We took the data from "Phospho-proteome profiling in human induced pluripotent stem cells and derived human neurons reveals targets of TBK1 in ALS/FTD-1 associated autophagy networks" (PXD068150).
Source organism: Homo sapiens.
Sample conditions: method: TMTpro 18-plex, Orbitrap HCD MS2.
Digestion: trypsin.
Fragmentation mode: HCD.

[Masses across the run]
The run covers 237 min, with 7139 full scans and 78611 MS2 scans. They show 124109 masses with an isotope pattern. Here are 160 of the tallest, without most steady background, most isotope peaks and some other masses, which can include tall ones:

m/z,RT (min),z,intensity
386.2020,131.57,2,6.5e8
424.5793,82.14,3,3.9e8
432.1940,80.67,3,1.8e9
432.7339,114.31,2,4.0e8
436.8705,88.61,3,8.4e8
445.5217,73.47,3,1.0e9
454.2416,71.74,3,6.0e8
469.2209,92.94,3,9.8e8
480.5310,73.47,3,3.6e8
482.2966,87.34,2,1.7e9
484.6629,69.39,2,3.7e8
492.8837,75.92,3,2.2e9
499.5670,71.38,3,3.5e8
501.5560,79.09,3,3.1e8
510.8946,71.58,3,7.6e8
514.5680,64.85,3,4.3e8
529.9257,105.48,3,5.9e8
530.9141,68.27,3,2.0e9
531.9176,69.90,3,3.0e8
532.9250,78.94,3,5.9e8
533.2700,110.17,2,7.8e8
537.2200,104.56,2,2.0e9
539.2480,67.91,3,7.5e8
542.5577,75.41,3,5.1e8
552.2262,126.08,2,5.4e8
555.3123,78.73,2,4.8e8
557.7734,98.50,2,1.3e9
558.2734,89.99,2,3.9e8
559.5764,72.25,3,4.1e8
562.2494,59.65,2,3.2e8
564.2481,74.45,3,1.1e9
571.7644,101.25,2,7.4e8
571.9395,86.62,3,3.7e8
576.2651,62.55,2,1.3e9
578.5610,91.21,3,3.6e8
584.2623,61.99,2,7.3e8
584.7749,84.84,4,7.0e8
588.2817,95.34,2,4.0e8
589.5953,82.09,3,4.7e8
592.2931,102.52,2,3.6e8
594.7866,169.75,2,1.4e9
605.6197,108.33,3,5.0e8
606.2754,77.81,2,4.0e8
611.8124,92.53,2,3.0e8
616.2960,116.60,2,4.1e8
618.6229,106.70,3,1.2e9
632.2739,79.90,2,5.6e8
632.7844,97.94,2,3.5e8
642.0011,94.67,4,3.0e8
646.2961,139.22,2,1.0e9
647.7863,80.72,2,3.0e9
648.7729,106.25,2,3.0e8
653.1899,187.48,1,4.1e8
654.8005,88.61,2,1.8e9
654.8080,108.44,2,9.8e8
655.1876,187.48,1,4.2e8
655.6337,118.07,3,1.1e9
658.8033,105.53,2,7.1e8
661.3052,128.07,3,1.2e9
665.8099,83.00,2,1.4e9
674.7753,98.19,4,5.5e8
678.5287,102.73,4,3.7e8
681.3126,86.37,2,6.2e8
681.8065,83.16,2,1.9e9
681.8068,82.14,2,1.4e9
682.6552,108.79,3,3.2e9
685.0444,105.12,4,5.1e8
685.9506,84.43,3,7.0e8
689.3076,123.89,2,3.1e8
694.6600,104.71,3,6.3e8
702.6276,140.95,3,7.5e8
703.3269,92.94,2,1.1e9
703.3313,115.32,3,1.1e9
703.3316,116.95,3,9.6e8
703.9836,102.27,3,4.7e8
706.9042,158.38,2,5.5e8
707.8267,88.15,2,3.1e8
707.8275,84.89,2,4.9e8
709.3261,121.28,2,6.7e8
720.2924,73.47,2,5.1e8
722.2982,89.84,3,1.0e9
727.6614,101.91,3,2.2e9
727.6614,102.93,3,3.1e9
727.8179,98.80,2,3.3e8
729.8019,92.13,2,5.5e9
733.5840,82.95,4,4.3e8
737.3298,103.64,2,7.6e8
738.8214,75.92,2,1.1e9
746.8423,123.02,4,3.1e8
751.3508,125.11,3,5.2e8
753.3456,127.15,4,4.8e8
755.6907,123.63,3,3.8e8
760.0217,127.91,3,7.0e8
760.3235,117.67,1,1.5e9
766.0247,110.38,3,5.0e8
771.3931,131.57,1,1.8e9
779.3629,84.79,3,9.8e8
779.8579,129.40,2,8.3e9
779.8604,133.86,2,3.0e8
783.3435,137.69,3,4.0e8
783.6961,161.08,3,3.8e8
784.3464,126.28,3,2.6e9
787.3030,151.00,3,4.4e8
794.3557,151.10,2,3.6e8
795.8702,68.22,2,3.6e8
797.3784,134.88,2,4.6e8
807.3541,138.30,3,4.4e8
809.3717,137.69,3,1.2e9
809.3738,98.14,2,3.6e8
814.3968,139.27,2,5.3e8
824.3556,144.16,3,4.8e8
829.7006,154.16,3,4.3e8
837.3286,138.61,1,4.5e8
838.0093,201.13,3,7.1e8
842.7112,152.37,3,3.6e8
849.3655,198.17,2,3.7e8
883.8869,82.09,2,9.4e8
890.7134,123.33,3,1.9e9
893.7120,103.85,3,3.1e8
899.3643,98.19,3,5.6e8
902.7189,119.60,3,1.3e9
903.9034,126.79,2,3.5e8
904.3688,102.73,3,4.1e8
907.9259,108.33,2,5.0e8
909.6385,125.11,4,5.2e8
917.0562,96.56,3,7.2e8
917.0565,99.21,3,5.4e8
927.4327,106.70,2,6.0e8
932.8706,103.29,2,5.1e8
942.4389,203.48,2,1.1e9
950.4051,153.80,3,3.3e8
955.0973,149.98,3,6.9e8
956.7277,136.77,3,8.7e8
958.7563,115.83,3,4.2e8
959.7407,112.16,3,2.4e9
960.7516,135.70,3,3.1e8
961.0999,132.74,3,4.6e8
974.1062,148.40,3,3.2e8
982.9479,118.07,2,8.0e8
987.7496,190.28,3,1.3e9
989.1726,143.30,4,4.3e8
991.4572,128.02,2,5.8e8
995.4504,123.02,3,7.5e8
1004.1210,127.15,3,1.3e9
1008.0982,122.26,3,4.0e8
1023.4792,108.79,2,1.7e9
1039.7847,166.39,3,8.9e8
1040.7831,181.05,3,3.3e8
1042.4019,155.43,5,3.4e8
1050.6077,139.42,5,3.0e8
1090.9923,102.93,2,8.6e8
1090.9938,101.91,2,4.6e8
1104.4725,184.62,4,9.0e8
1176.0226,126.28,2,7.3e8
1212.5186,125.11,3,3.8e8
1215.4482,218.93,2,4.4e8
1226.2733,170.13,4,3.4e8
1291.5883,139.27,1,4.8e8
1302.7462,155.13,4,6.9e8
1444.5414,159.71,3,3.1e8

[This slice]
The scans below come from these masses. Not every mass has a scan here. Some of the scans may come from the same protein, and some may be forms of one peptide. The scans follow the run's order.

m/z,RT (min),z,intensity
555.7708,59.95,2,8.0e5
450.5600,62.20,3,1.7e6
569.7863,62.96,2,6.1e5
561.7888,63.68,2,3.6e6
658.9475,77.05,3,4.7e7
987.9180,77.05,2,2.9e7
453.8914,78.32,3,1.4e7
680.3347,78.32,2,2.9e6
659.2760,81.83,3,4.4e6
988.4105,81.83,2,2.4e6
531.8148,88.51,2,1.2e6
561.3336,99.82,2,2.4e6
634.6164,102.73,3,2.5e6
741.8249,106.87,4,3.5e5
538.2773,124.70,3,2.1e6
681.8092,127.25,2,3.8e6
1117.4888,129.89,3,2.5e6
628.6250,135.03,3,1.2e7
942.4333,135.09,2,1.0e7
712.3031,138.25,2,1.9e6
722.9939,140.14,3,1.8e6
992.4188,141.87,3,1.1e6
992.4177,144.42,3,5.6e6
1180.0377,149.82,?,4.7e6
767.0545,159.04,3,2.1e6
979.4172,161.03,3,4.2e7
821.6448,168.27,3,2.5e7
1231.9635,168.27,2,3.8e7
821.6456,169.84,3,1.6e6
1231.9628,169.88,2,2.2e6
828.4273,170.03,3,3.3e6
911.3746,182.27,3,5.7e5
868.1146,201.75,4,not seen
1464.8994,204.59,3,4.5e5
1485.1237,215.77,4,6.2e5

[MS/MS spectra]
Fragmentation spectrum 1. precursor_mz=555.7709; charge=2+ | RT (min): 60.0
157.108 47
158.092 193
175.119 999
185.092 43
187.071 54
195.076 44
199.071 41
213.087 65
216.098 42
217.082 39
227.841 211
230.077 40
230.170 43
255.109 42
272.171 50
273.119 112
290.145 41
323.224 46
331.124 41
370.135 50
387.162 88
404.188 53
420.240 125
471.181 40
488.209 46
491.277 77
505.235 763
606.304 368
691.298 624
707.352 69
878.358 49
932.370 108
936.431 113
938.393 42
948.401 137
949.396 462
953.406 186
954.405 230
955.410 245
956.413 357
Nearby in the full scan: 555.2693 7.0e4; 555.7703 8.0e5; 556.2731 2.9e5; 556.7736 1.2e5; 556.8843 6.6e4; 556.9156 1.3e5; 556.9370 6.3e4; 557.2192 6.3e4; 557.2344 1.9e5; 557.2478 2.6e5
Hits:
  [+304.2071]-DADTNDR	confident
From: Synaptotagmin-3 (SYT3, Q9BQG1)
What each peak is:
175.119,y1
290.145,y2
404.188,y3
505.235,y4
691.298,y6
420.240,b1
491.277,b2
606.304,b3
707.352,b4
157.108,y1-18
158.092,y1-17
273.119,y2-17
387.162,y3-17
488.209,y4-17
187.071,internal AD
199.071,internal DT-18
216.098,internal TN
217.082,internal DT
230.077,internal ND
331.124,internal DTN

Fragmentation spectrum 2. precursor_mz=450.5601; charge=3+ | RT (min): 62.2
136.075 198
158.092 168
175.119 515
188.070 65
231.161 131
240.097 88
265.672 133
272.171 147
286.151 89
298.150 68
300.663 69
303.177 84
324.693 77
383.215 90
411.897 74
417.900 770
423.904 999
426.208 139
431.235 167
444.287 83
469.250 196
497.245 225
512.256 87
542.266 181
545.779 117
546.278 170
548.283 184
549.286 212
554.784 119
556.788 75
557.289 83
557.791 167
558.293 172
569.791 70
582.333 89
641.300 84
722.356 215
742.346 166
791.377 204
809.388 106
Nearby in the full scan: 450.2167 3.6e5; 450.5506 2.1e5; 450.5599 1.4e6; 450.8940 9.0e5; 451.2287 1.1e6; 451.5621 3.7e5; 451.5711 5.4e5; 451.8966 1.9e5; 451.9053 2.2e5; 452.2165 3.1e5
Hits:
  [+304.2071]-RS[+79.9663]YQQQR	confident
From: BEN domain-containing protein 3 (BEND3, Q5T5X7)
What each peak is:
175.119,y1
303.177,y2
431.235,y3
722.356,y5
231.161,b1^2
791.377,b3
158.092,y1-17
286.151,y2-17
542.266,y4-17
265.672,b2-98^2
417.900,parent-98^3
136.075,immonium Y

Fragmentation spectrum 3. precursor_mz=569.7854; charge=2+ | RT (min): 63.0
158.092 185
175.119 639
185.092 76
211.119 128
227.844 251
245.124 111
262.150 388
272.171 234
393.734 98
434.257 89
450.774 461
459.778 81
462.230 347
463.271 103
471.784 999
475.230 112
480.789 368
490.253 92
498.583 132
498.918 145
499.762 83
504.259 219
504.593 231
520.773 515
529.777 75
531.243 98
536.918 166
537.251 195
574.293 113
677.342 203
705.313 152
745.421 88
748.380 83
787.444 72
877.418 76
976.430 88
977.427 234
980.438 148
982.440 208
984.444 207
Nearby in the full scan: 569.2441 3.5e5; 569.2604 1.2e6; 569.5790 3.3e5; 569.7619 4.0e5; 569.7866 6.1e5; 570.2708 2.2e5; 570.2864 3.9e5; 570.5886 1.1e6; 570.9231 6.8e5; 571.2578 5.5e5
Hits:
  [+304.2071]-EAGDAESR	confident
From: 14-3-3 protein sigma (SFN, P31947)
What each peak is:
175.119,y1
262.150,y2
462.230,y4
705.313,y7
434.257,b1
677.342,b4
748.380,b5
877.418,b6
158.092,y1-17
245.124,y2-17

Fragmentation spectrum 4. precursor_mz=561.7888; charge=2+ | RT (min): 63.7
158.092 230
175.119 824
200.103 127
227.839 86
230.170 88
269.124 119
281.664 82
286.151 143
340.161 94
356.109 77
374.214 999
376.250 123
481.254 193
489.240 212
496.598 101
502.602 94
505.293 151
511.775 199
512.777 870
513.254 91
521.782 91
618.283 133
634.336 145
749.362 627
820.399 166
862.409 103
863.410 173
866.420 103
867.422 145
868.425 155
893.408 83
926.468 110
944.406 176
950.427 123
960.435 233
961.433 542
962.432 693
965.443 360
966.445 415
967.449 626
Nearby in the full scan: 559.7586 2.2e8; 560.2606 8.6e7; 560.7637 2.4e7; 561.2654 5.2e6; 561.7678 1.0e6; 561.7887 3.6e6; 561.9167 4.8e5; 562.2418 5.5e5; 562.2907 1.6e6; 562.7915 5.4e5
Hits:
  [+304.2071]-AEEDAQR	confident
From: Plectin (PLEC, Q15149)
What each peak is:
175.119,y1
374.214,y3
489.240,y4
618.283,y5
376.250,b1
505.293,b2
634.336,b3
749.362,b4
820.399,b5
158.092,y1-17
286.151,y2-17

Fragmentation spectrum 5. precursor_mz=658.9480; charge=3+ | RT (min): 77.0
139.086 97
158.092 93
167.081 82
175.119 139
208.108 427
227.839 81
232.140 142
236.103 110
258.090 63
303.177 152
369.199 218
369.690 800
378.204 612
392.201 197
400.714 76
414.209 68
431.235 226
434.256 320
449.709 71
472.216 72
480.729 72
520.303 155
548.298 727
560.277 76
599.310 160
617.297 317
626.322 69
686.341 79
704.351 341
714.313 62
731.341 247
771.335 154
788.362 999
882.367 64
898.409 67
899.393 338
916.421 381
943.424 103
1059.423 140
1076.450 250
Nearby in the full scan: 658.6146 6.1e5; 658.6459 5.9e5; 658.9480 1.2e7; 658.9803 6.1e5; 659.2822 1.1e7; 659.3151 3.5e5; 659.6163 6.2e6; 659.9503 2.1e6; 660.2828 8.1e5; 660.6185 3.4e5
Hits:
  [+304.2071]-ENSS[+79.9663]PC[+57.0215]QGNGEQAGR	leaning
  [+304.2071]-ENS[+79.9663]SPC[+57.0215]QGNGEQAGR	doubtful
From: BEN domain-containing protein 3 (BEND3, Q5T5X7)
What each peak is (best match):
175.119,y1
232.140,y2
303.177,y3
431.235,y4
560.277,y5
617.297,y6
731.341,y7
788.362,y8
916.421,y9
1076.450,y10
434.256,b1
548.298,b2
158.092,y1-17
414.209,y4-17
714.313,y7-17
771.335,y8-17
898.409,y9-18
449.709,y9-18^2
704.351,b4-98
520.303,a2
258.090,internal PC[+57.0215]

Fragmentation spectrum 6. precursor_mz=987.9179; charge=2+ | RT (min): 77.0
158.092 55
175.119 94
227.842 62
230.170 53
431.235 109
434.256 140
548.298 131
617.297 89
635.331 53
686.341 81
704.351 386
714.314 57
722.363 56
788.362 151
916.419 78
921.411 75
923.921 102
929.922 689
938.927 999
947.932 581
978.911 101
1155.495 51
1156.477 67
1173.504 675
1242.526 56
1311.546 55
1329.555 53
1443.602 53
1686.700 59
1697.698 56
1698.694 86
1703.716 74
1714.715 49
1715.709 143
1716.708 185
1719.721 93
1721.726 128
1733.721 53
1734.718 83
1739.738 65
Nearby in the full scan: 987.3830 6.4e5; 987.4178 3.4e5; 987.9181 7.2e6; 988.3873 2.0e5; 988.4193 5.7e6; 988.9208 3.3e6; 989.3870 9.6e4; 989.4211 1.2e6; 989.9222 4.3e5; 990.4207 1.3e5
Hits:
  [+304.2071]-ENSS[+79.9663]PC[+57.0215]QGNGEQAGR	confident
From: BEN domain-containing protein 3 (BEND3, Q5T5X7)
What each peak is:
175.119,y1
431.235,y4
617.297,y6
788.362,y8
916.419,y9
1173.504,y11
434.256,b1
548.298,b2
635.331,b3
158.092,y1-17
714.314,y7-17
1155.495,y11-18
1156.477,y11-17
1242.526,y12-98
1329.555,y13-98
1443.602,y14-98
704.351,b4-98
938.927,parent-98^2
978.911,parent-18^2

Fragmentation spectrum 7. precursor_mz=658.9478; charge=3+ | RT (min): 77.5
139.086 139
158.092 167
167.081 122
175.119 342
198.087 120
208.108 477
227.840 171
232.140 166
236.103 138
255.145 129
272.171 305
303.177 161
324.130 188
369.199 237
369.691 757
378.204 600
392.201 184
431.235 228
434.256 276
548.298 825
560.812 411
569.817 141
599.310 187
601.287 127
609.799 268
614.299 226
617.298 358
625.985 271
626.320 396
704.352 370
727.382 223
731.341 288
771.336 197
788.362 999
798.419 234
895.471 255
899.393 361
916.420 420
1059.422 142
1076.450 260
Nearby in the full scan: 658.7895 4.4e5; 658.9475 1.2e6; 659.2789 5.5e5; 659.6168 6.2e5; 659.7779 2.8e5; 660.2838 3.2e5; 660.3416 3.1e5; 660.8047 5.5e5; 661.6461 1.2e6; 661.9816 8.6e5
The same neutral mass as scan 6, in a different charge state. The peaks in common include that scan's b1, b2, y1, y4, y6, y8 and y9.
Hits:
  [+304.2071]-ENSS[+79.9663]PC[+57.0215]QGNGEQAGR	leaning
  [+304.2071]-ENS[+79.9663]SPC[+57.0215]QGNGEQAGR	doubtful
From: BEN domain-containing protein 3 (BEND3, Q5T5X7)
What each peak is (best match):
175.119,y1
232.140,y2
303.177,y3
431.235,y4
617.298,y6
731.341,y7
788.362,y8
916.420,y9
1076.450,y10
434.256,b1
548.298,b2
158.092,y1-17
771.336,y8-17
704.352,b4-98

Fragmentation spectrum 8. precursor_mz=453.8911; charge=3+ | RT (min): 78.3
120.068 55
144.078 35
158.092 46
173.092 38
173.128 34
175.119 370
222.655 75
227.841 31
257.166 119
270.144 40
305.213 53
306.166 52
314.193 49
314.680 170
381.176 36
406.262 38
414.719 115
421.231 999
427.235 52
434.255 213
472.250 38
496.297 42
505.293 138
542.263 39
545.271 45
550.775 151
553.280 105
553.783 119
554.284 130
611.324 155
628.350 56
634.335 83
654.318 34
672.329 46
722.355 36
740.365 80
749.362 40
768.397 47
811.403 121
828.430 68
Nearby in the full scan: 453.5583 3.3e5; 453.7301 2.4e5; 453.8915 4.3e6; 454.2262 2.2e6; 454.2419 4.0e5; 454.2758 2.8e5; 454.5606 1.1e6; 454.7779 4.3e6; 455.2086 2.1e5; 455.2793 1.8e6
Hits:
  [+304.2071]-EAEDS[+79.9663]LRR	confident
From: Asparagine--tRNA ligase, cytoplasmic (NARS1, O43776)
What each peak is:
175.119,y1
222.655,y3^2
434.255,b1
505.293,b2
634.335,b3
749.362,b4
158.092,y1-17
314.193,y2-17
257.166,y4-98^2
628.350,y5-98
314.680,y5-98^2
828.430,y7-98
414.719,y7-98^2
406.262,a1
421.231,parent-98^3
305.213,intact tag

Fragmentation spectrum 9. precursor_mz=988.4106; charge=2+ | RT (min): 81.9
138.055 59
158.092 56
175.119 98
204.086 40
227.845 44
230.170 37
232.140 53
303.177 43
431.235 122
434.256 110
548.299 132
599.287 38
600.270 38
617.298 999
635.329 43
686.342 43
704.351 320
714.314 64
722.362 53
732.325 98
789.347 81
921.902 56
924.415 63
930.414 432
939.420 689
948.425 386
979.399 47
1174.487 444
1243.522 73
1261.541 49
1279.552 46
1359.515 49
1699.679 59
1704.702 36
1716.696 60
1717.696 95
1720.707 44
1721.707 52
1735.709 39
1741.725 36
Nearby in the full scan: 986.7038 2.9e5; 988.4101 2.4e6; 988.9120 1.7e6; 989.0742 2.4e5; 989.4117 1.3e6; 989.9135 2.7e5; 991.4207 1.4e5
Relative to scan 6, the neutral mass is about 0.99 Da heavier. Shared peaks include that scan's b1, b2, b3, y1, y4 and y6. Shifted by that mass: that scan's y8 to 789.347, y11 to 1174.487.
Hits:
  [+304.2071]-ENSS[+79.9663]PC[+57.0215]QGN[+0.9840]GEQAGR	fairly confident
From: BEN domain-containing protein 3 (BEND3, Q5T5X7)
What each peak is:
175.119,y1
232.140,y2
303.177,y3
431.235,y4
617.298,y6
732.325,y7
789.347,y8
1174.487,y11
434.256,b1
548.299,b2
635.329,b3
1359.515,b9
158.092,y1-17
599.287,y6-18
600.270,y6-17
714.314,y7-18
704.351,b4-98
1261.541,b9-98
939.420,parent-98^2
979.399,parent-18^2

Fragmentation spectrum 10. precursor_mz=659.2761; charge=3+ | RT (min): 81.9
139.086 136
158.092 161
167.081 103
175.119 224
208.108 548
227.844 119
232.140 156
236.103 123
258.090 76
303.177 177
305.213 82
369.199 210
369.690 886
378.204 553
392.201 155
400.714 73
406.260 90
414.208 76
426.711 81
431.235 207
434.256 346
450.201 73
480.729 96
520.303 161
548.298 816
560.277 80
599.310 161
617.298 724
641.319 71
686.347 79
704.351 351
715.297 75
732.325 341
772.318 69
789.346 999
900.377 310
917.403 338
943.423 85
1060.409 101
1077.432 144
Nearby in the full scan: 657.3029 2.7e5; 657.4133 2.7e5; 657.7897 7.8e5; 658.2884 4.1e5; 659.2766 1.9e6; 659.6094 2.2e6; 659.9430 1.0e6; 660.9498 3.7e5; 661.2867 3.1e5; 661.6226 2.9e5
The same neutral mass as scan 9, in a different charge state and at about the same time. A modification may sit on another residue here, which would move the fragments between the two sites. Shared peaks include scan 9's b2, y1, y2, y3, y4, y6, y7 and y8.
Hits:
  [+304.2071]-ENS[+79.9663]SPC[+57.0215]QGN[+0.9840]GEQAGR	fairly confident
From: BEN domain-containing protein 3 (BEND3, Q5T5X7)
What each peak is:
175.119,y1
232.140,y2
303.177,y3
431.235,y4
560.277,y5
617.298,y6
732.325,y7
789.346,y8
917.403,y9
1077.432,y10
434.256,b1
548.298,b2
715.297,b3
158.092,y1-17
414.208,y4-17
772.318,y8-17
900.377,y9-17
450.201,y9-18^2
1060.409,y10-17
704.351,b4-98
406.260,a1
520.303,a2
258.090,internal PC[+57.0215]
305.213,intact tag

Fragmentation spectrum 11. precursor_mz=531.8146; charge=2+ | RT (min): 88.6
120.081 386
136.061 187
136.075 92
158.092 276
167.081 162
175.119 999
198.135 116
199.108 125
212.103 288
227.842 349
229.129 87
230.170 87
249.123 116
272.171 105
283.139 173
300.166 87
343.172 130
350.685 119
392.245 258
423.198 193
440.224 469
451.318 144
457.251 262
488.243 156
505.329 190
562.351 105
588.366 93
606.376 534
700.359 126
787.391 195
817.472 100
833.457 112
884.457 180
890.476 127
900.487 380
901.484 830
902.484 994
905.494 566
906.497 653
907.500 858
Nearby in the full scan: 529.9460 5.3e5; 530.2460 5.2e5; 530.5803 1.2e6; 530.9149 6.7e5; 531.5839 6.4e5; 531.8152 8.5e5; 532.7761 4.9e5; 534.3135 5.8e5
Hits:
  [+304.2071]-SLTPNAR	confident
From: Origin recognition complex subunit 2 (ORC2, Q13416)
What each peak is:
175.119,y1
457.251,y4
229.129,y4^2
392.245,b1
505.329,b2
606.376,b3
817.472,b5
158.092,y1-17
343.172,y3-17
440.224,y4-17
588.366,b3-18
283.139,internal PNA

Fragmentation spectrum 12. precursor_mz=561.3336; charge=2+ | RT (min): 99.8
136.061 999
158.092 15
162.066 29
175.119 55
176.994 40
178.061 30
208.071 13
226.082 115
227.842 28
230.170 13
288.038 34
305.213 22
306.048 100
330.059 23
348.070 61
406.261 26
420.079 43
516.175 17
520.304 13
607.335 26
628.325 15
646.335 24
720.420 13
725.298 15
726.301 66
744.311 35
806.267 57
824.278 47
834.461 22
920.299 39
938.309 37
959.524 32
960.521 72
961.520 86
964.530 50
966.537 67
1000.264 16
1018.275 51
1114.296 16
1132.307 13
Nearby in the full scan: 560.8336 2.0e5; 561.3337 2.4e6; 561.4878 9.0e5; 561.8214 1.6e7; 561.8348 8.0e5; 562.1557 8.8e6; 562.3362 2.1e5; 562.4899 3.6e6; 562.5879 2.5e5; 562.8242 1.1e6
Hits:
  [+304.2071]-SQSLNIR	fairly confident
From: Phosphatidylinositol 4-phosphate 3-kinase C2 domain-containing subunit alpha (PIK3C2A, O00443)
What each peak is:
175.119,y1
520.304,b2
607.335,b3
720.420,b4
834.461,b5
158.092,y1-17
305.213,intact tag

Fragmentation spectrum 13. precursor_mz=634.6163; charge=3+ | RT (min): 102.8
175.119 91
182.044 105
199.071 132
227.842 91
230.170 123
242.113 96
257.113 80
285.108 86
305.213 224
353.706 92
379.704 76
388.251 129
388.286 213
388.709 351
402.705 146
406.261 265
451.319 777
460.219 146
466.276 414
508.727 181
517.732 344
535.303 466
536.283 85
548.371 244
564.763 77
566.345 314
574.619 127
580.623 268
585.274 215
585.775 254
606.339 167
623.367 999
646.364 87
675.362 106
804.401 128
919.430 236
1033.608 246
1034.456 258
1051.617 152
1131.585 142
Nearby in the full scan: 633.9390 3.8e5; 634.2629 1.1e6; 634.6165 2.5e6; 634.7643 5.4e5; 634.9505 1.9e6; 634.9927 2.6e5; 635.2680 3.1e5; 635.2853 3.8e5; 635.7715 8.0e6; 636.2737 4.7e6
Hits:
  [+304.2071]-TEAS[+79.9663]EDDM[+15.9949]GDK[+304.2071]	confident
From: Receptor expression-enhancing protein 2 (REEP2, Q9BRK0)
What each peak is:
451.319,y1
566.345,y2
623.367,y3
406.261,b1
535.303,b2
606.339,b3
675.362,b4-98
804.401,b5-98
919.430,b6-98
1034.456,b7-98
305.213,intact tag

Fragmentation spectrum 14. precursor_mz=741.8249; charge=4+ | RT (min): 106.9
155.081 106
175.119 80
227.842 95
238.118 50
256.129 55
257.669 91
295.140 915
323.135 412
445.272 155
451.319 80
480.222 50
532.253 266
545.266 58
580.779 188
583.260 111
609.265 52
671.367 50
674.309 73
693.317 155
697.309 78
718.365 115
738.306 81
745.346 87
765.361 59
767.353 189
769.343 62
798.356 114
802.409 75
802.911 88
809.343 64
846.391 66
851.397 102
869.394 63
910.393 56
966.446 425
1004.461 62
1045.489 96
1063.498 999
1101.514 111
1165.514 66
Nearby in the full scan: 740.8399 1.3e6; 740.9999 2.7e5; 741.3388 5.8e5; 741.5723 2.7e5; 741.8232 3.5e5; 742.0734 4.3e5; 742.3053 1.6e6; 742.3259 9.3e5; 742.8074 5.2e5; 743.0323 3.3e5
Hits:
  [+304.2071]-AS[+79.9663]PEPQRENAS[+79.9663]PAPGTTAEEAM[+15.9949]SR	fairly confident
From: Large proline-rich protein BAG6 (BAG6, P46379)
What each peak is:
175.119,y1
480.222,y4
609.265,y5
738.306,y6
809.343,y7
910.393,y8
1165.514,y11
583.260,y11^2
769.343,b4
545.266,y5-64
674.309,y6-64
745.346,y7-64
846.391,y8-64
1004.461,y10-64
1101.514,y11-64
445.272,b2-98
671.367,b4-98
767.353,b11-98^2
851.397,b13-98^2

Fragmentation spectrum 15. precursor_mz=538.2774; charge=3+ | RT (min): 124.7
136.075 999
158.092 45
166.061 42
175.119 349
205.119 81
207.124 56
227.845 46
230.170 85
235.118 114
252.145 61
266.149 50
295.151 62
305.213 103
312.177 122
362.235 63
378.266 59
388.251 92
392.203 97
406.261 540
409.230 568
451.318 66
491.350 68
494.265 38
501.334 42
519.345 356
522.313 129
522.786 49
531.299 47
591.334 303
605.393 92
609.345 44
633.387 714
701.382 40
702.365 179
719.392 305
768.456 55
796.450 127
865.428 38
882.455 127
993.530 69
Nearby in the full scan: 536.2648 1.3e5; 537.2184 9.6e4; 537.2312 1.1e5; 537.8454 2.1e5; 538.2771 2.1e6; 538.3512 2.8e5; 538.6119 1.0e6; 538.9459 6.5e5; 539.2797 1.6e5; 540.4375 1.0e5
Hits:
  [+304.2071]-TLNYQS[+79.9663]LPHR	confident
From: Ubiquitin carboxyl-terminal hydrolase 54 (USP54, Q70EL1)
What each peak is:
175.119,y1
312.177,y2
409.230,y3
205.119,y3^2
522.313,y4
406.261,b1
519.345,b2
633.387,b3
796.450,b4
158.092,y1-17
295.151,y2-17
392.203,y3-17
591.334,y5-98
719.392,y6-98
882.455,y7-98
501.334,b2-18
993.530,b6-98
378.266,a1
491.350,a2
605.393,a3
768.456,a4
207.124,internal PH-28
235.118,internal PH
136.075,immonium Y
305.213,intact tag

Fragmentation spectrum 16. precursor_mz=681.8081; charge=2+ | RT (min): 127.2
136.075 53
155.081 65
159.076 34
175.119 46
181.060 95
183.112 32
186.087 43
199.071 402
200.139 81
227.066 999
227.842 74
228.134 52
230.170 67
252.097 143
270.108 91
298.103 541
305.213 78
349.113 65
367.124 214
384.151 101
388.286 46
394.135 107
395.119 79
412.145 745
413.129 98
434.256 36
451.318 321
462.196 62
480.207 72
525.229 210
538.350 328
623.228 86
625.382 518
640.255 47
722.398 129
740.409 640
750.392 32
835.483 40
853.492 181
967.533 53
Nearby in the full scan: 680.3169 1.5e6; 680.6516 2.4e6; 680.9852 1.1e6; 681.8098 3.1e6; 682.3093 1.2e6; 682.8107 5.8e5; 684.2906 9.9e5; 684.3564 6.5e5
Hits:
  [+42.0106]-S[+79.9663]DANLDSSK[+304.2071]	confident
From: Developmental pluripotency-associated protein 2 (DPPA2, Q7Z7J5)
What each peak is:
451.318,y1
538.350,y2
625.382,y3
740.409,y4
853.492,y5
967.533,y6
722.398,y4-18
835.483,y5-18
227.066,b2-98
298.103,b3-98
412.145,b4-98
525.229,b5-98
640.255,b6-98
186.087,internal AN
200.139,internal NL-28
228.134,internal NL
305.213,intact tag

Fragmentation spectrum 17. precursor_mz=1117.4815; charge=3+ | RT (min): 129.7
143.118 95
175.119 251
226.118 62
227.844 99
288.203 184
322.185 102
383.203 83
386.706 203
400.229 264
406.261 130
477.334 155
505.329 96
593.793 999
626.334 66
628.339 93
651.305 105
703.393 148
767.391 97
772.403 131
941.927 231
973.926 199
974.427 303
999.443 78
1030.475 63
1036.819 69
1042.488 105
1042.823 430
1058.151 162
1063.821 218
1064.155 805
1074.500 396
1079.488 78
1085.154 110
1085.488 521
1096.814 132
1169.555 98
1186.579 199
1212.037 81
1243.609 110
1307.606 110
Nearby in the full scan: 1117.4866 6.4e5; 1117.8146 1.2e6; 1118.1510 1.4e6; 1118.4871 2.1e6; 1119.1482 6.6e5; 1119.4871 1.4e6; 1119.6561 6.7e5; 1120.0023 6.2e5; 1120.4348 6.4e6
Hits:
  [+304.2071]-TVM[+15.9949]DGGLES[+79.9663]DGPNM[+15.9949]TENGLEDESRPQR	leaning
  [+304.2071]-TVM[+15.9949]DGGLESDGPNM[+15.9949]T[+79.9663]ENGLEDESRPQR	doubtful
From: RNA-binding protein FXR2 (FXR2, P51116)
What each peak is (best match):
175.119,y1
400.229,y3
322.185,y5^2
772.403,y6
386.706,y6^2
1186.579,y10
593.793,y10^2
406.261,b1
505.329,b2
767.391,b4
383.203,y3-17
626.334,y5-17
999.443,y8-17
1169.555,y10-17
703.393,b4-64
1307.606,b10-98
477.334,a2

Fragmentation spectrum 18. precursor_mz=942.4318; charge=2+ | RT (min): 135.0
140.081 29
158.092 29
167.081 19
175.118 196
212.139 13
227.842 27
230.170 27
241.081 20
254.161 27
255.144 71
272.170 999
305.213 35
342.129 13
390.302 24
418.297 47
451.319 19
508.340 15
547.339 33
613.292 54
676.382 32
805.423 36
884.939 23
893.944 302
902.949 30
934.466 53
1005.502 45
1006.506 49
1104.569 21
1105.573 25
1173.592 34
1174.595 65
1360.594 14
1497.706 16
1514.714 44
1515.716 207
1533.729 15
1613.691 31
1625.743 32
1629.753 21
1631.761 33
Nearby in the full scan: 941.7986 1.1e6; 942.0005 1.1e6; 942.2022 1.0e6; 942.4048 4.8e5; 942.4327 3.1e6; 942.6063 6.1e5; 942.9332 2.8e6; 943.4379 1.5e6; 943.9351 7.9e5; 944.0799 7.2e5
Hits:
  [+304.2071]-LEEEEAVS[+79.9663]PEDPR	confident
From: Zinc finger and SCAN domain-containing protein 10 (ZSCAN10, Q96SZ4)
What each peak is:
175.118,y1
272.170,y2
613.292,y5
418.297,b1
547.339,b2
676.382,b3
805.423,b4
934.466,b5
1005.502,b6
1104.569,b7
158.092,y1-17
254.161,y2-18
255.144,y2-17
1173.592,b8-98
1514.714,b11-98
390.302,a1
342.129,internal PED
305.213,intact tag
1006.506,b6+i
1105.573,b7+i

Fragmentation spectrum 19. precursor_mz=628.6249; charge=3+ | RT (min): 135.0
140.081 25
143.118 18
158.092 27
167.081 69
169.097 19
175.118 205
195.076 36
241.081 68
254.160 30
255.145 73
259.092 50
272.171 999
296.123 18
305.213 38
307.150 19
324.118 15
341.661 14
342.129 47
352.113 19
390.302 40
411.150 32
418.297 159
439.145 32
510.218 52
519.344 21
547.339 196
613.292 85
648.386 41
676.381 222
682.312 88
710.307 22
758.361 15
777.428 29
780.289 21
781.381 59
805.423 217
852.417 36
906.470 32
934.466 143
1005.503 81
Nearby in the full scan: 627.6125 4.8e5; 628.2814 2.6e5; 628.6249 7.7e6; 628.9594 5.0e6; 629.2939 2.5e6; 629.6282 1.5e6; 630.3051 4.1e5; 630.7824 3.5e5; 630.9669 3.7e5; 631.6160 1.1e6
Same neutral mass as scan 18, in a different charge state and at about the same time. Recurring here: that scan's b2, b3, b4, b5, b6, y1, y2 and y5.
Hits:
  [+304.2071]-LEEEEAVS[+79.9663]PEDPR	confident
From: Zinc finger and SCAN domain-containing protein 10 (ZSCAN10, Q96SZ4)
What each peak is:
175.118,y1
272.171,y2
613.292,y5
307.150,y5^2
780.289,y6
418.297,b1
547.339,b2
676.381,b3
805.423,b4
934.466,b5
1005.503,b6
158.092,y1-17
254.160,y2-18
255.145,y2-17
682.312,y6-98
341.661,y6-98^2
781.381,y7-98
852.417,y8-98
390.302,a1
519.344,a2
648.386,a3
777.428,a4
906.470,a5
241.081,internal EE-18
259.092,internal EE
324.118,internal PED-18
342.129,internal PED
305.213,intact tag

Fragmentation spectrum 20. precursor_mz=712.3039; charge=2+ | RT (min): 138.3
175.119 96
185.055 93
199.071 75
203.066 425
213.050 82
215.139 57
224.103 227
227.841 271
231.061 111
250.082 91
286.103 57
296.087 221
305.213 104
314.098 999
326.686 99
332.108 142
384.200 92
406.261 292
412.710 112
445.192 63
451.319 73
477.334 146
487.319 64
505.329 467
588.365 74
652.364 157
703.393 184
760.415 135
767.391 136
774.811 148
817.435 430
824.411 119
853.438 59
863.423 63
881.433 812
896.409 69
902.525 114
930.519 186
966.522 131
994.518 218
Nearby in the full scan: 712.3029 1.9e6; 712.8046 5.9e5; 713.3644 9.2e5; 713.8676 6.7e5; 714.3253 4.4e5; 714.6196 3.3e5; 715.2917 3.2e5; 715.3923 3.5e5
Hits:
  [+304.2071]-TVM[+15.9949]DGGLES[+79.9663]D	confident
From: RNA-binding protein FXR2 (FXR2, P51116)
What each peak is:
406.261,b1
505.329,b2
652.364,b3
767.391,b4
824.411,b5
881.433,b6
994.518,b7
203.066,y2-98
332.108,y3-98
445.192,y4-98
487.319,b2-18
588.365,b3-64
703.393,b4-64
760.415,b5-64
817.435,b6-64
863.423,b6-18
930.519,b7-64
477.334,a2
853.438,a6
966.522,a7
305.213,intact tag

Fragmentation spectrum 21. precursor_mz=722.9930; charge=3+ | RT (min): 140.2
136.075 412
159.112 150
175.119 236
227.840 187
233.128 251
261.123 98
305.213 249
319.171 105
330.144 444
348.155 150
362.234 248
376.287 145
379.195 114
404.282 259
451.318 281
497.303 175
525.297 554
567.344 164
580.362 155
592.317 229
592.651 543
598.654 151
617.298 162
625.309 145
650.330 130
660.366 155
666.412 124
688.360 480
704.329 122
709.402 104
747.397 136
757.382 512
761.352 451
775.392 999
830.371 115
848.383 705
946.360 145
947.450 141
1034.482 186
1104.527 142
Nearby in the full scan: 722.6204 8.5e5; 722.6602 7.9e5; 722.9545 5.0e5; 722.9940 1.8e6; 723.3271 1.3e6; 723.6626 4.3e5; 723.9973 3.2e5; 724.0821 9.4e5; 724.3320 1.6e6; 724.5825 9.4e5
Hits:
  [+304.2071]-GYYSPYSVSGSGS[+79.9663]TAGSR	tentative
  [+304.2071]-GYYSPYSVSGSGST[+79.9663]AGSR	doubtful
From: Plectin (PLEC, Q15149)
What each peak is (best match):
175.119,y1
319.171,y3
946.360,y10
362.234,b1
525.297,b2
688.360,b3
775.392,b4
617.298,y7-98
704.329,y8-98
761.352,y9-98
848.383,y10-98
947.450,y11-98
1034.482,y12-98
757.382,b4-18
1104.527,b7-18
497.303,a2
660.366,a3
747.397,a4
233.128,internal PY-28
261.123,internal PY
330.144,internal YSP-18
348.155,internal YSP
136.075,immonium Y
305.213,intact tag

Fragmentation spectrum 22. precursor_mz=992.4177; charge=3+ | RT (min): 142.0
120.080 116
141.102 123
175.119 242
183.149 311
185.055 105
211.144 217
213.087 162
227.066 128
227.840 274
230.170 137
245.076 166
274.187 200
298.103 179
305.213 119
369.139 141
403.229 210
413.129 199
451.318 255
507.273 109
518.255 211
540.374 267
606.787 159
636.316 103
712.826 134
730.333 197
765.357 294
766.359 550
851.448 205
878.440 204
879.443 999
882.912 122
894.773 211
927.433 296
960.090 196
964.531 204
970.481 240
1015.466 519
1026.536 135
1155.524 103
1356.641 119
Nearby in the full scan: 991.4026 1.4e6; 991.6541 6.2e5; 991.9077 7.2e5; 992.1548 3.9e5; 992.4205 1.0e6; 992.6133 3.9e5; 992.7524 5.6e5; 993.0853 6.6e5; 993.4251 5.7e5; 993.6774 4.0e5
Hits:
  [+304.2071]-SRSLS[+79.9663]NS[+79.9663]NPDISGT[+79.9663]PTSPDDEVR	doubtful
  [+304.2071]-S[+79.9663]RSLS[+79.9663]NSNPDISGT[+79.9663]PTSPDDEVR	doubtful
  [+304.2071]-S[+79.9663]RSLSNS[+79.9663]NPDISGT[+79.9663]PTSPDDEVR	doubtful
  [+304.2071]-SRS[+79.9663]LSNS[+79.9663]NPDISGT[+79.9663]PTSPDDEVR	doubtful
From: Dedicator of cytokinesis protein 7 (DOCK7, Q96N67), if the peptide is right
What each peak is (best match):
175.119,y1
274.187,y2
403.229,y3
518.255,y4
730.333,y6
1015.466,y9
1155.524,y11-98
606.787,b8-98^2
712.826,b10-98^2
305.213,intact tag

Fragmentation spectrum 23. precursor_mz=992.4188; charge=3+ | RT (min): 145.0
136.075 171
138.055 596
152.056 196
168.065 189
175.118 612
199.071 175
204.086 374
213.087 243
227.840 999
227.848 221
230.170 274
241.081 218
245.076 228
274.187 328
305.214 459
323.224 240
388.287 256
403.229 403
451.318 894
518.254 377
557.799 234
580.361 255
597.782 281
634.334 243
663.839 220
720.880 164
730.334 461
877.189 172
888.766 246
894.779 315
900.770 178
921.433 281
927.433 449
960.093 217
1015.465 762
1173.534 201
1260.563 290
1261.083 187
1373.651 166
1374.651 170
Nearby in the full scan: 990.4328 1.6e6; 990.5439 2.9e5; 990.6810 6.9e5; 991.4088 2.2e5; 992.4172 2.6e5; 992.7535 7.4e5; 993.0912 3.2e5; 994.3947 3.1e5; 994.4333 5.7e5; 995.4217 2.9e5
Hits:
  [+304.2071]-SRS[+79.9663]LS[+79.9663]NS[+79.9663]NPDISGTPTSPDDEVR	doubtful
  [+304.2071]-S[+79.9663]RSLS[+79.9663]NS[+79.9663]NPDISGTPTSPDDEVR	doubtful
  [+304.2071]-S[+79.9663]RS[+79.9663]LSNS[+79.9663]NPDISGTPTSPDDEVR	doubtful
  [+304.2071]-S[+79.9663]RS[+79.9663]LS[+79.9663]NSNPDISGTPTSPDDEVR	doubtful
From: Dedicator of cytokinesis protein 7 (DOCK7, Q96N67)
What each peak is (best match):
175.118,y1
274.187,y2
403.229,y3
518.254,y4
730.334,y6
1015.465,y9
1173.534,y11
1260.563,y12
1373.651,y13
305.214,intact tag
1374.651,y13+i

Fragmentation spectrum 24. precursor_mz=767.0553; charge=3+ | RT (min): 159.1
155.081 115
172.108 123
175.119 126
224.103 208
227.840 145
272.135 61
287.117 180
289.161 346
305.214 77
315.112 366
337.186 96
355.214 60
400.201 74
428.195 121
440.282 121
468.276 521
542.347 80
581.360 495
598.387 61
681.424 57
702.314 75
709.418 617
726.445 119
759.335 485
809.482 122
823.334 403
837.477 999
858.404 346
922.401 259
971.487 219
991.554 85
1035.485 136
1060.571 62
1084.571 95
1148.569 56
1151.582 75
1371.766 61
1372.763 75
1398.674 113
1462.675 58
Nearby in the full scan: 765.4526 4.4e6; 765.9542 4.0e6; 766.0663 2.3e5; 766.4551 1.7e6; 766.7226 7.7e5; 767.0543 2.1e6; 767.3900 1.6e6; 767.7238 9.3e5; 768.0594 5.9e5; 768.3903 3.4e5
Hits:
  [+304.2071]-YLQQPGC[+57.0215]LLVGTNM[+15.9949]DNR	confident
From: Glycerol-3-phosphate phosphatase (PGP, A6NDG6)
What each peak is:
175.119,y1
289.161,y2
823.334,y7
922.401,y8
1035.485,y9
1148.569,y10
1462.675,y13
468.276,b1
581.360,b2
709.418,b3
837.477,b4
991.554,b6
1151.582,b7
272.135,y2-17
702.314,y6-64
759.335,y7-64
858.404,y8-64
971.487,y9-64
1084.571,y10-64
1398.674,y13-64
440.282,a1
681.424,a3
809.482,a4
155.081,internal PG
315.112,internal PGC[+57.0215]
428.195,internal PGC[+57.0215]L
305.214,intact tag

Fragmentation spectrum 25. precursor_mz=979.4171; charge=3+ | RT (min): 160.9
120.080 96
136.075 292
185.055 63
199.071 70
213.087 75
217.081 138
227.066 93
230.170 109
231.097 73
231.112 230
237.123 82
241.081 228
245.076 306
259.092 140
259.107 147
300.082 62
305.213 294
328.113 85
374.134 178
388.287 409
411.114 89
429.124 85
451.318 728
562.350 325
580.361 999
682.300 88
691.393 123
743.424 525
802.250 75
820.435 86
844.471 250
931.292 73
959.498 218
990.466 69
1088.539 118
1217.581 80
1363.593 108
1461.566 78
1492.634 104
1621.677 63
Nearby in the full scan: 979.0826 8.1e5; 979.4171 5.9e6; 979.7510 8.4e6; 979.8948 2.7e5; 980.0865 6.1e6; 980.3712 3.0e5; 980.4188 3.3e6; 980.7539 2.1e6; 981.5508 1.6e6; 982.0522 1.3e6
Hits: not identified

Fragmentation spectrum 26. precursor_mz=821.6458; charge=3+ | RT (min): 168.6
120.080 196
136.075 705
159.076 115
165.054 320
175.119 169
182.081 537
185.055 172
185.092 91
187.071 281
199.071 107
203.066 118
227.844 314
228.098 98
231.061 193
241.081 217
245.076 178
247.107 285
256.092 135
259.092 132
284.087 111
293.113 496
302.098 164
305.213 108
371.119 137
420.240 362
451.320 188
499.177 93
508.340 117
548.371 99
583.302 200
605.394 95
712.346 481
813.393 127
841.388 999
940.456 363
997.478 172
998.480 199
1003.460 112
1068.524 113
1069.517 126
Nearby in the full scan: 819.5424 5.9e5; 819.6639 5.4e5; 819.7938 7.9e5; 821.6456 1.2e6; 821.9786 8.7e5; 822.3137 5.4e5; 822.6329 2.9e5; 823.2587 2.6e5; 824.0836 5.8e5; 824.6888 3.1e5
Hits:
  [+304.2071]-DYEEVGADS[+79.9663]ADGEDEGEEY	fairly confident
From: Tubulin alpha-1C chain (TUBA1C, Q9BQE3)
What each peak is:
182.081,y1
420.240,b1
583.302,b2
712.346,b3
841.388,b4
940.456,b5
997.478,b6
1068.524,b7
293.113,y2-18
813.393,a4
159.076,internal AD-28
187.071,internal AD
241.081,internal EE-18
245.076,internal ED
259.092,internal EE
284.087,internal DGE-18
302.098,internal DGE
136.075,immonium Y
305.213,intact tag
998.480,b6+i

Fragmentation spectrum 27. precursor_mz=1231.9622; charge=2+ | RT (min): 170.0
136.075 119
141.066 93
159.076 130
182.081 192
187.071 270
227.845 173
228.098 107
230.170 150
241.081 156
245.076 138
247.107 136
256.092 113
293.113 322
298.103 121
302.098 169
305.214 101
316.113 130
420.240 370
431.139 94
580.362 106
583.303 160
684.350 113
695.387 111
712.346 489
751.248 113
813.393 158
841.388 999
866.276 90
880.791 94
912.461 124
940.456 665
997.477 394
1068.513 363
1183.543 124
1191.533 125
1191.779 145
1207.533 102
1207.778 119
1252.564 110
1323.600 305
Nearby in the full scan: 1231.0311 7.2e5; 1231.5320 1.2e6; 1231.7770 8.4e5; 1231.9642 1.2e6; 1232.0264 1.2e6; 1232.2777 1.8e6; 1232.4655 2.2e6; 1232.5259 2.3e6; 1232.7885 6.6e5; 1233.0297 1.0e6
The same neutral mass as scan 26, at another charge. The peaks in common include scan 26's b1, b2, b3, b4, b5, b6, b7 and y1.
Hits:
  [+304.2071]-DYEEVGADS[+79.9663]ADGEDEGEEY	confident
From: Tubulin alpha-1C chain (TUBA1C, Q9BQE3)
What each peak is:
182.081,y1
420.240,b1
583.303,b2
712.346,b3
841.388,b4
940.456,b5
997.477,b6
1068.513,b7
1183.543,b8
293.113,y2-18
1252.564,b9-98
1323.600,b10-98
684.350,a3
813.393,a4
912.461,a5
159.076,internal AD-28
187.071,internal AD
245.076,internal ED
298.103,internal EGE-18
302.098,internal DGE
316.113,internal EGE
431.139,internal GEDE
136.075,immonium Y
305.214,intact tag

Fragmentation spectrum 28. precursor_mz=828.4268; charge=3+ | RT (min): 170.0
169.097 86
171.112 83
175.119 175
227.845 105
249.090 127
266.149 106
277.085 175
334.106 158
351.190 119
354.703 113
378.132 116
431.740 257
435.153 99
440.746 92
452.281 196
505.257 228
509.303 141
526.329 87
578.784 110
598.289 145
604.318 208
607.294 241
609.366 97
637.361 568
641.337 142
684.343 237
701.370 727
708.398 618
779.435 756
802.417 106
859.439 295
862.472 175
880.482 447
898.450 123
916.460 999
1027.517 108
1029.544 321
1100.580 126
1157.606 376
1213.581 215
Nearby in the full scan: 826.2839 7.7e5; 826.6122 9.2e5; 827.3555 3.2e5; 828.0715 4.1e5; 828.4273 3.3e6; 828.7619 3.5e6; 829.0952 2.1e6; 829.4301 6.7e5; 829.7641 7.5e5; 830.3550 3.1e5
Hits:
  [+304.2071]-FGQAATM[+15.9949]EGIGAIGGTPPAFNR	confident
From: Non-POU domain-containing octamer-binding protein (NONO, Q15233)
What each peak is:
175.119,y1
604.318,y5
701.370,y6
351.190,y6^2
802.417,y7
859.439,y8
916.460,y9
1029.544,y10
1100.580,y11
1157.606,y12
452.281,b1
509.303,b2
637.361,b3
708.398,b4
779.435,b5
880.482,b6
1027.517,b7
1213.581,b9
684.343,y6-17
898.450,y9-18
862.472,b6-18
609.366,a3
169.097,internal PA
171.112,internal GI
249.090,internal TM[+15.9949]
266.149,internal PPA
277.085,internal M[+15.9949]E
334.106,internal M[+15.9949]EG
378.132,internal TM[+15.9949]E
435.153,internal TM[+15.9949]EG

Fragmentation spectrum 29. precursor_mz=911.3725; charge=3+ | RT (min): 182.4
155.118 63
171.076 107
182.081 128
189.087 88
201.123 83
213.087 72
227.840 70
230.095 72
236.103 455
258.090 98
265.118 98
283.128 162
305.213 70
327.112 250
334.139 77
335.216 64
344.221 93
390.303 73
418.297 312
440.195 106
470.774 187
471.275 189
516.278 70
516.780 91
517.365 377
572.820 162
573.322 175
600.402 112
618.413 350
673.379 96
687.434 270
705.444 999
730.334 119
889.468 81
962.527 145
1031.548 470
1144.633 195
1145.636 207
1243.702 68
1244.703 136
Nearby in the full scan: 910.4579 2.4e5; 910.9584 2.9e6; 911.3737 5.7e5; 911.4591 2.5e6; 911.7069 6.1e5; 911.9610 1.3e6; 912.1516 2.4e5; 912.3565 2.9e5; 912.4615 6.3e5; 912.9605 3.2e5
Hits: not identified

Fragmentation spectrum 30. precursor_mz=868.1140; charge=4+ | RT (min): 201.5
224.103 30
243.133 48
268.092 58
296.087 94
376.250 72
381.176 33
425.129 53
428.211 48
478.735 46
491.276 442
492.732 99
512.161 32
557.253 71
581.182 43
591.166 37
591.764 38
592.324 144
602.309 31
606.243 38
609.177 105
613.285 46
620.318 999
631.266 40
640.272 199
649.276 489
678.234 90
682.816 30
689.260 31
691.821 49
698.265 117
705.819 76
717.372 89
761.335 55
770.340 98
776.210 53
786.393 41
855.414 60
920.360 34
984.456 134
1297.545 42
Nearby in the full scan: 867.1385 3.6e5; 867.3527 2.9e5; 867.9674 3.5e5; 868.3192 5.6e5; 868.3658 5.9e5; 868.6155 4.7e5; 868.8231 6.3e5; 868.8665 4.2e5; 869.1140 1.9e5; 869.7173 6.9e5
Hits: no confident match

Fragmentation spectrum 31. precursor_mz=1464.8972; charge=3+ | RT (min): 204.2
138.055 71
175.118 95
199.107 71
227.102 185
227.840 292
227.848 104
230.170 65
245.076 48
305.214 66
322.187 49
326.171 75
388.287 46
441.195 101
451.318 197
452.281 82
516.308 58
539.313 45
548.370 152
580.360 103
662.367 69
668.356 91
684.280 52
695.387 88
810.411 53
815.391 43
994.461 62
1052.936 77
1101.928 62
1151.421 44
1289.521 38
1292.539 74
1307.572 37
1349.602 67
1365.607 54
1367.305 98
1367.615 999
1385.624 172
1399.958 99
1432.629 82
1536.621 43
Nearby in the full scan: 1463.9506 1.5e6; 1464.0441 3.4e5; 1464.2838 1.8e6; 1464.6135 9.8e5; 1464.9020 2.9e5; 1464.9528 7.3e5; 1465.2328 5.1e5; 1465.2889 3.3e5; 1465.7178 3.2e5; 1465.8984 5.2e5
Hits: none found

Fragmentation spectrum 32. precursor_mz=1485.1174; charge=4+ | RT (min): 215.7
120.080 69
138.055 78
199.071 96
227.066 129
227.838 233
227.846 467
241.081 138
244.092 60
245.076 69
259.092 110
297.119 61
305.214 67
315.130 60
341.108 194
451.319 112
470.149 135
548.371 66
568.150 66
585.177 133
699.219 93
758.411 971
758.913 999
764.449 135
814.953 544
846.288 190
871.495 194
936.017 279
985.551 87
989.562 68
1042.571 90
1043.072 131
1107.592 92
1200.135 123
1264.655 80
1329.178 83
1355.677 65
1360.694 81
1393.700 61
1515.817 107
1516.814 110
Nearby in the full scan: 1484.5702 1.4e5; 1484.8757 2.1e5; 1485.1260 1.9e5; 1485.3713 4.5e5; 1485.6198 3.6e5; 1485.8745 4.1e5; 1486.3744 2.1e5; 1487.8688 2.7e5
Hits: none found

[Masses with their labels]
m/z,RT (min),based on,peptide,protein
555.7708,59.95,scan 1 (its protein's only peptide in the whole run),[+304.2071]-DADTNDR,SYT3 (rests on one peptide)
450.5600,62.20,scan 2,[+304.2071]-RS[+79.9663]YQQQR,BEND3
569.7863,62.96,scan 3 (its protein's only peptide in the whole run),[+304.2071]-EAGDAESR,SFN (rests on one peptide)
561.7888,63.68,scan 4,[+304.2071]-AEEDAQR,PLEC
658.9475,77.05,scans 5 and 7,[+304.2071]-ENSS[+79.9663]PC[+57.0215]QGNGEQAGR (site uncertain),BEND3
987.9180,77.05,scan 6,[+304.2071]-ENSS[+79.9663]PC[+57.0215]QGNGEQAGR,BEND3
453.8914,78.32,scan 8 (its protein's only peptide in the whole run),[+304.2071]-EAEDS[+79.9663]LRR,NARS1 (rests on one peptide)
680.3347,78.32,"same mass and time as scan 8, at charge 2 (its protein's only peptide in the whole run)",[+304.2071]-EAEDS[+79.9663]LRR,NARS1 (rests on one peptide)
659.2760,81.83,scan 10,[+304.2071]-ENS[+79.9663]SPC[+57.0215]QGN[+0.9840]GEQAGR,BEND3
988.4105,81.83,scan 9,[+304.2071]-ENSS[+79.9663]PC[+57.0215]QGN[+0.9840]GEQAGR,BEND3
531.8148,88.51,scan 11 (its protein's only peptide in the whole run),[+304.2071]-SLTPNAR,ORC2 (rests on one peptide)
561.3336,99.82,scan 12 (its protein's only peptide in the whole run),[+304.2071]-SQSLNIR,PIK3C2A (rests on one peptide)
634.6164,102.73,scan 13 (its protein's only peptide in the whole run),[+304.2071]-TEAS[+79.9663]EDDM[+15.9949]GDK[+304.2071],REEP2 (rests on one peptide)
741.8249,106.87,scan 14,[+304.2071]-AS[+79.9663]PEPQRENAS[+79.9663]PAPGTTAEEAM[+15.9949]SR,BAG6
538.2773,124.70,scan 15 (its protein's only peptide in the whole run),[+304.2071]-TLNYQS[+79.9663]LPHR,USP54 (rests on one peptide)
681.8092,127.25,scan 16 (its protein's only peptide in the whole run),[+42.0106]-S[+79.9663]DANLDSSK[+304.2071],DPPA2 (rests on one peptide)
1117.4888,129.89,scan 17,[+304.2071]-TVM[+15.9949]DGGLES[+79.9663]DGPNM[+15.9949]TENGLEDESRPQR (site uncertain),FXR2
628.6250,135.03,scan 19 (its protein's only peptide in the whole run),[+304.2071]-LEEEEAVS[+79.9663]PEDPR,ZSCAN10 (rests on one peptide)
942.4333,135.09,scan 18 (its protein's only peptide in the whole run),[+304.2071]-LEEEEAVS[+79.9663]PEDPR,ZSCAN10 (rests on one peptide)
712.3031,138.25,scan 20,[+304.2071]-TVM[+15.9949]DGGLES[+79.9663]D,FXR2
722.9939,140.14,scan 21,[+304.2071]-GYYSPYSVSGSGS[+79.9663]TAGSR (site uncertain),PLEC
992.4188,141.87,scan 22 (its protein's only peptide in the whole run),[+304.2071]-SRSLS[+79.9663]NS[+79.9663]NPDISGT[+79.9663]PTSPDDEVR (only a guess),"DOCK7, if the peptide is right (rests on one peptide)"
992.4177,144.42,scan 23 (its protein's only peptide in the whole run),[+304.2071]-SRS[+79.9663]LS[+79.9663]NS[+79.9663]NPDISGTPTSPDDEVR (site uncertain),DOCK7 (rests on one peptide)
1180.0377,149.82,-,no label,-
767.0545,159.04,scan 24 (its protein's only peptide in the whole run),[+304.2071]-YLQQPGC[+57.0215]LLVGTNM[+15.9949]DNR,PGP (rests on one peptide)
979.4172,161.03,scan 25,no label,-
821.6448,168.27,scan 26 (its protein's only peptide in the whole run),[+304.2071]-DYEEVGADS[+79.9663]ADGEDEGEEY,TUBA1C (rests on one peptide)
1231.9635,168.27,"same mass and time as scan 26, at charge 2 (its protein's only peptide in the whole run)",[+304.2071]-DYEEVGADS[+79.9663]ADGEDEGEEY,TUBA1C (rests on one peptide)
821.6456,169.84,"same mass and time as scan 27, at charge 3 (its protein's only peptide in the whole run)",[+304.2071]-DYEEVGADS[+79.9663]ADGEDEGEEY,TUBA1C (rests on one peptide)
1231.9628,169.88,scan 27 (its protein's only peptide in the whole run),[+304.2071]-DYEEVGADS[+79.9663]ADGEDEGEEY,TUBA1C (rests on one peptide)
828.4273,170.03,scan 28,[+304.2071]-FGQAATM[+15.9949]EGIGAIGGTPPAFNR,NONO
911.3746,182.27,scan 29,no label,-
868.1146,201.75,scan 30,no label,-
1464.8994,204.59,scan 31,no label,-
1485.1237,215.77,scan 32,no label,-

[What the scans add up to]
- Scans 2, 5, 6, 7, 9 and 10: 2 peptides of BEN domain-containing protein 3 (BEND3, Q5T5X7). These scans cover residues 90-104 and 652-658 of its 828 residues.
- Scans 4 and 21: 2 peptides of Plectin (PLEC, Q15149). These scans cover residues 2536-2542 and 4610-4627 of its 4684 residues.
- Scans 17 and 20: 2 peptides of RNA-binding protein FXR2 (FXR2, P51116). These scans cover residues 558-584 of its 673 residues.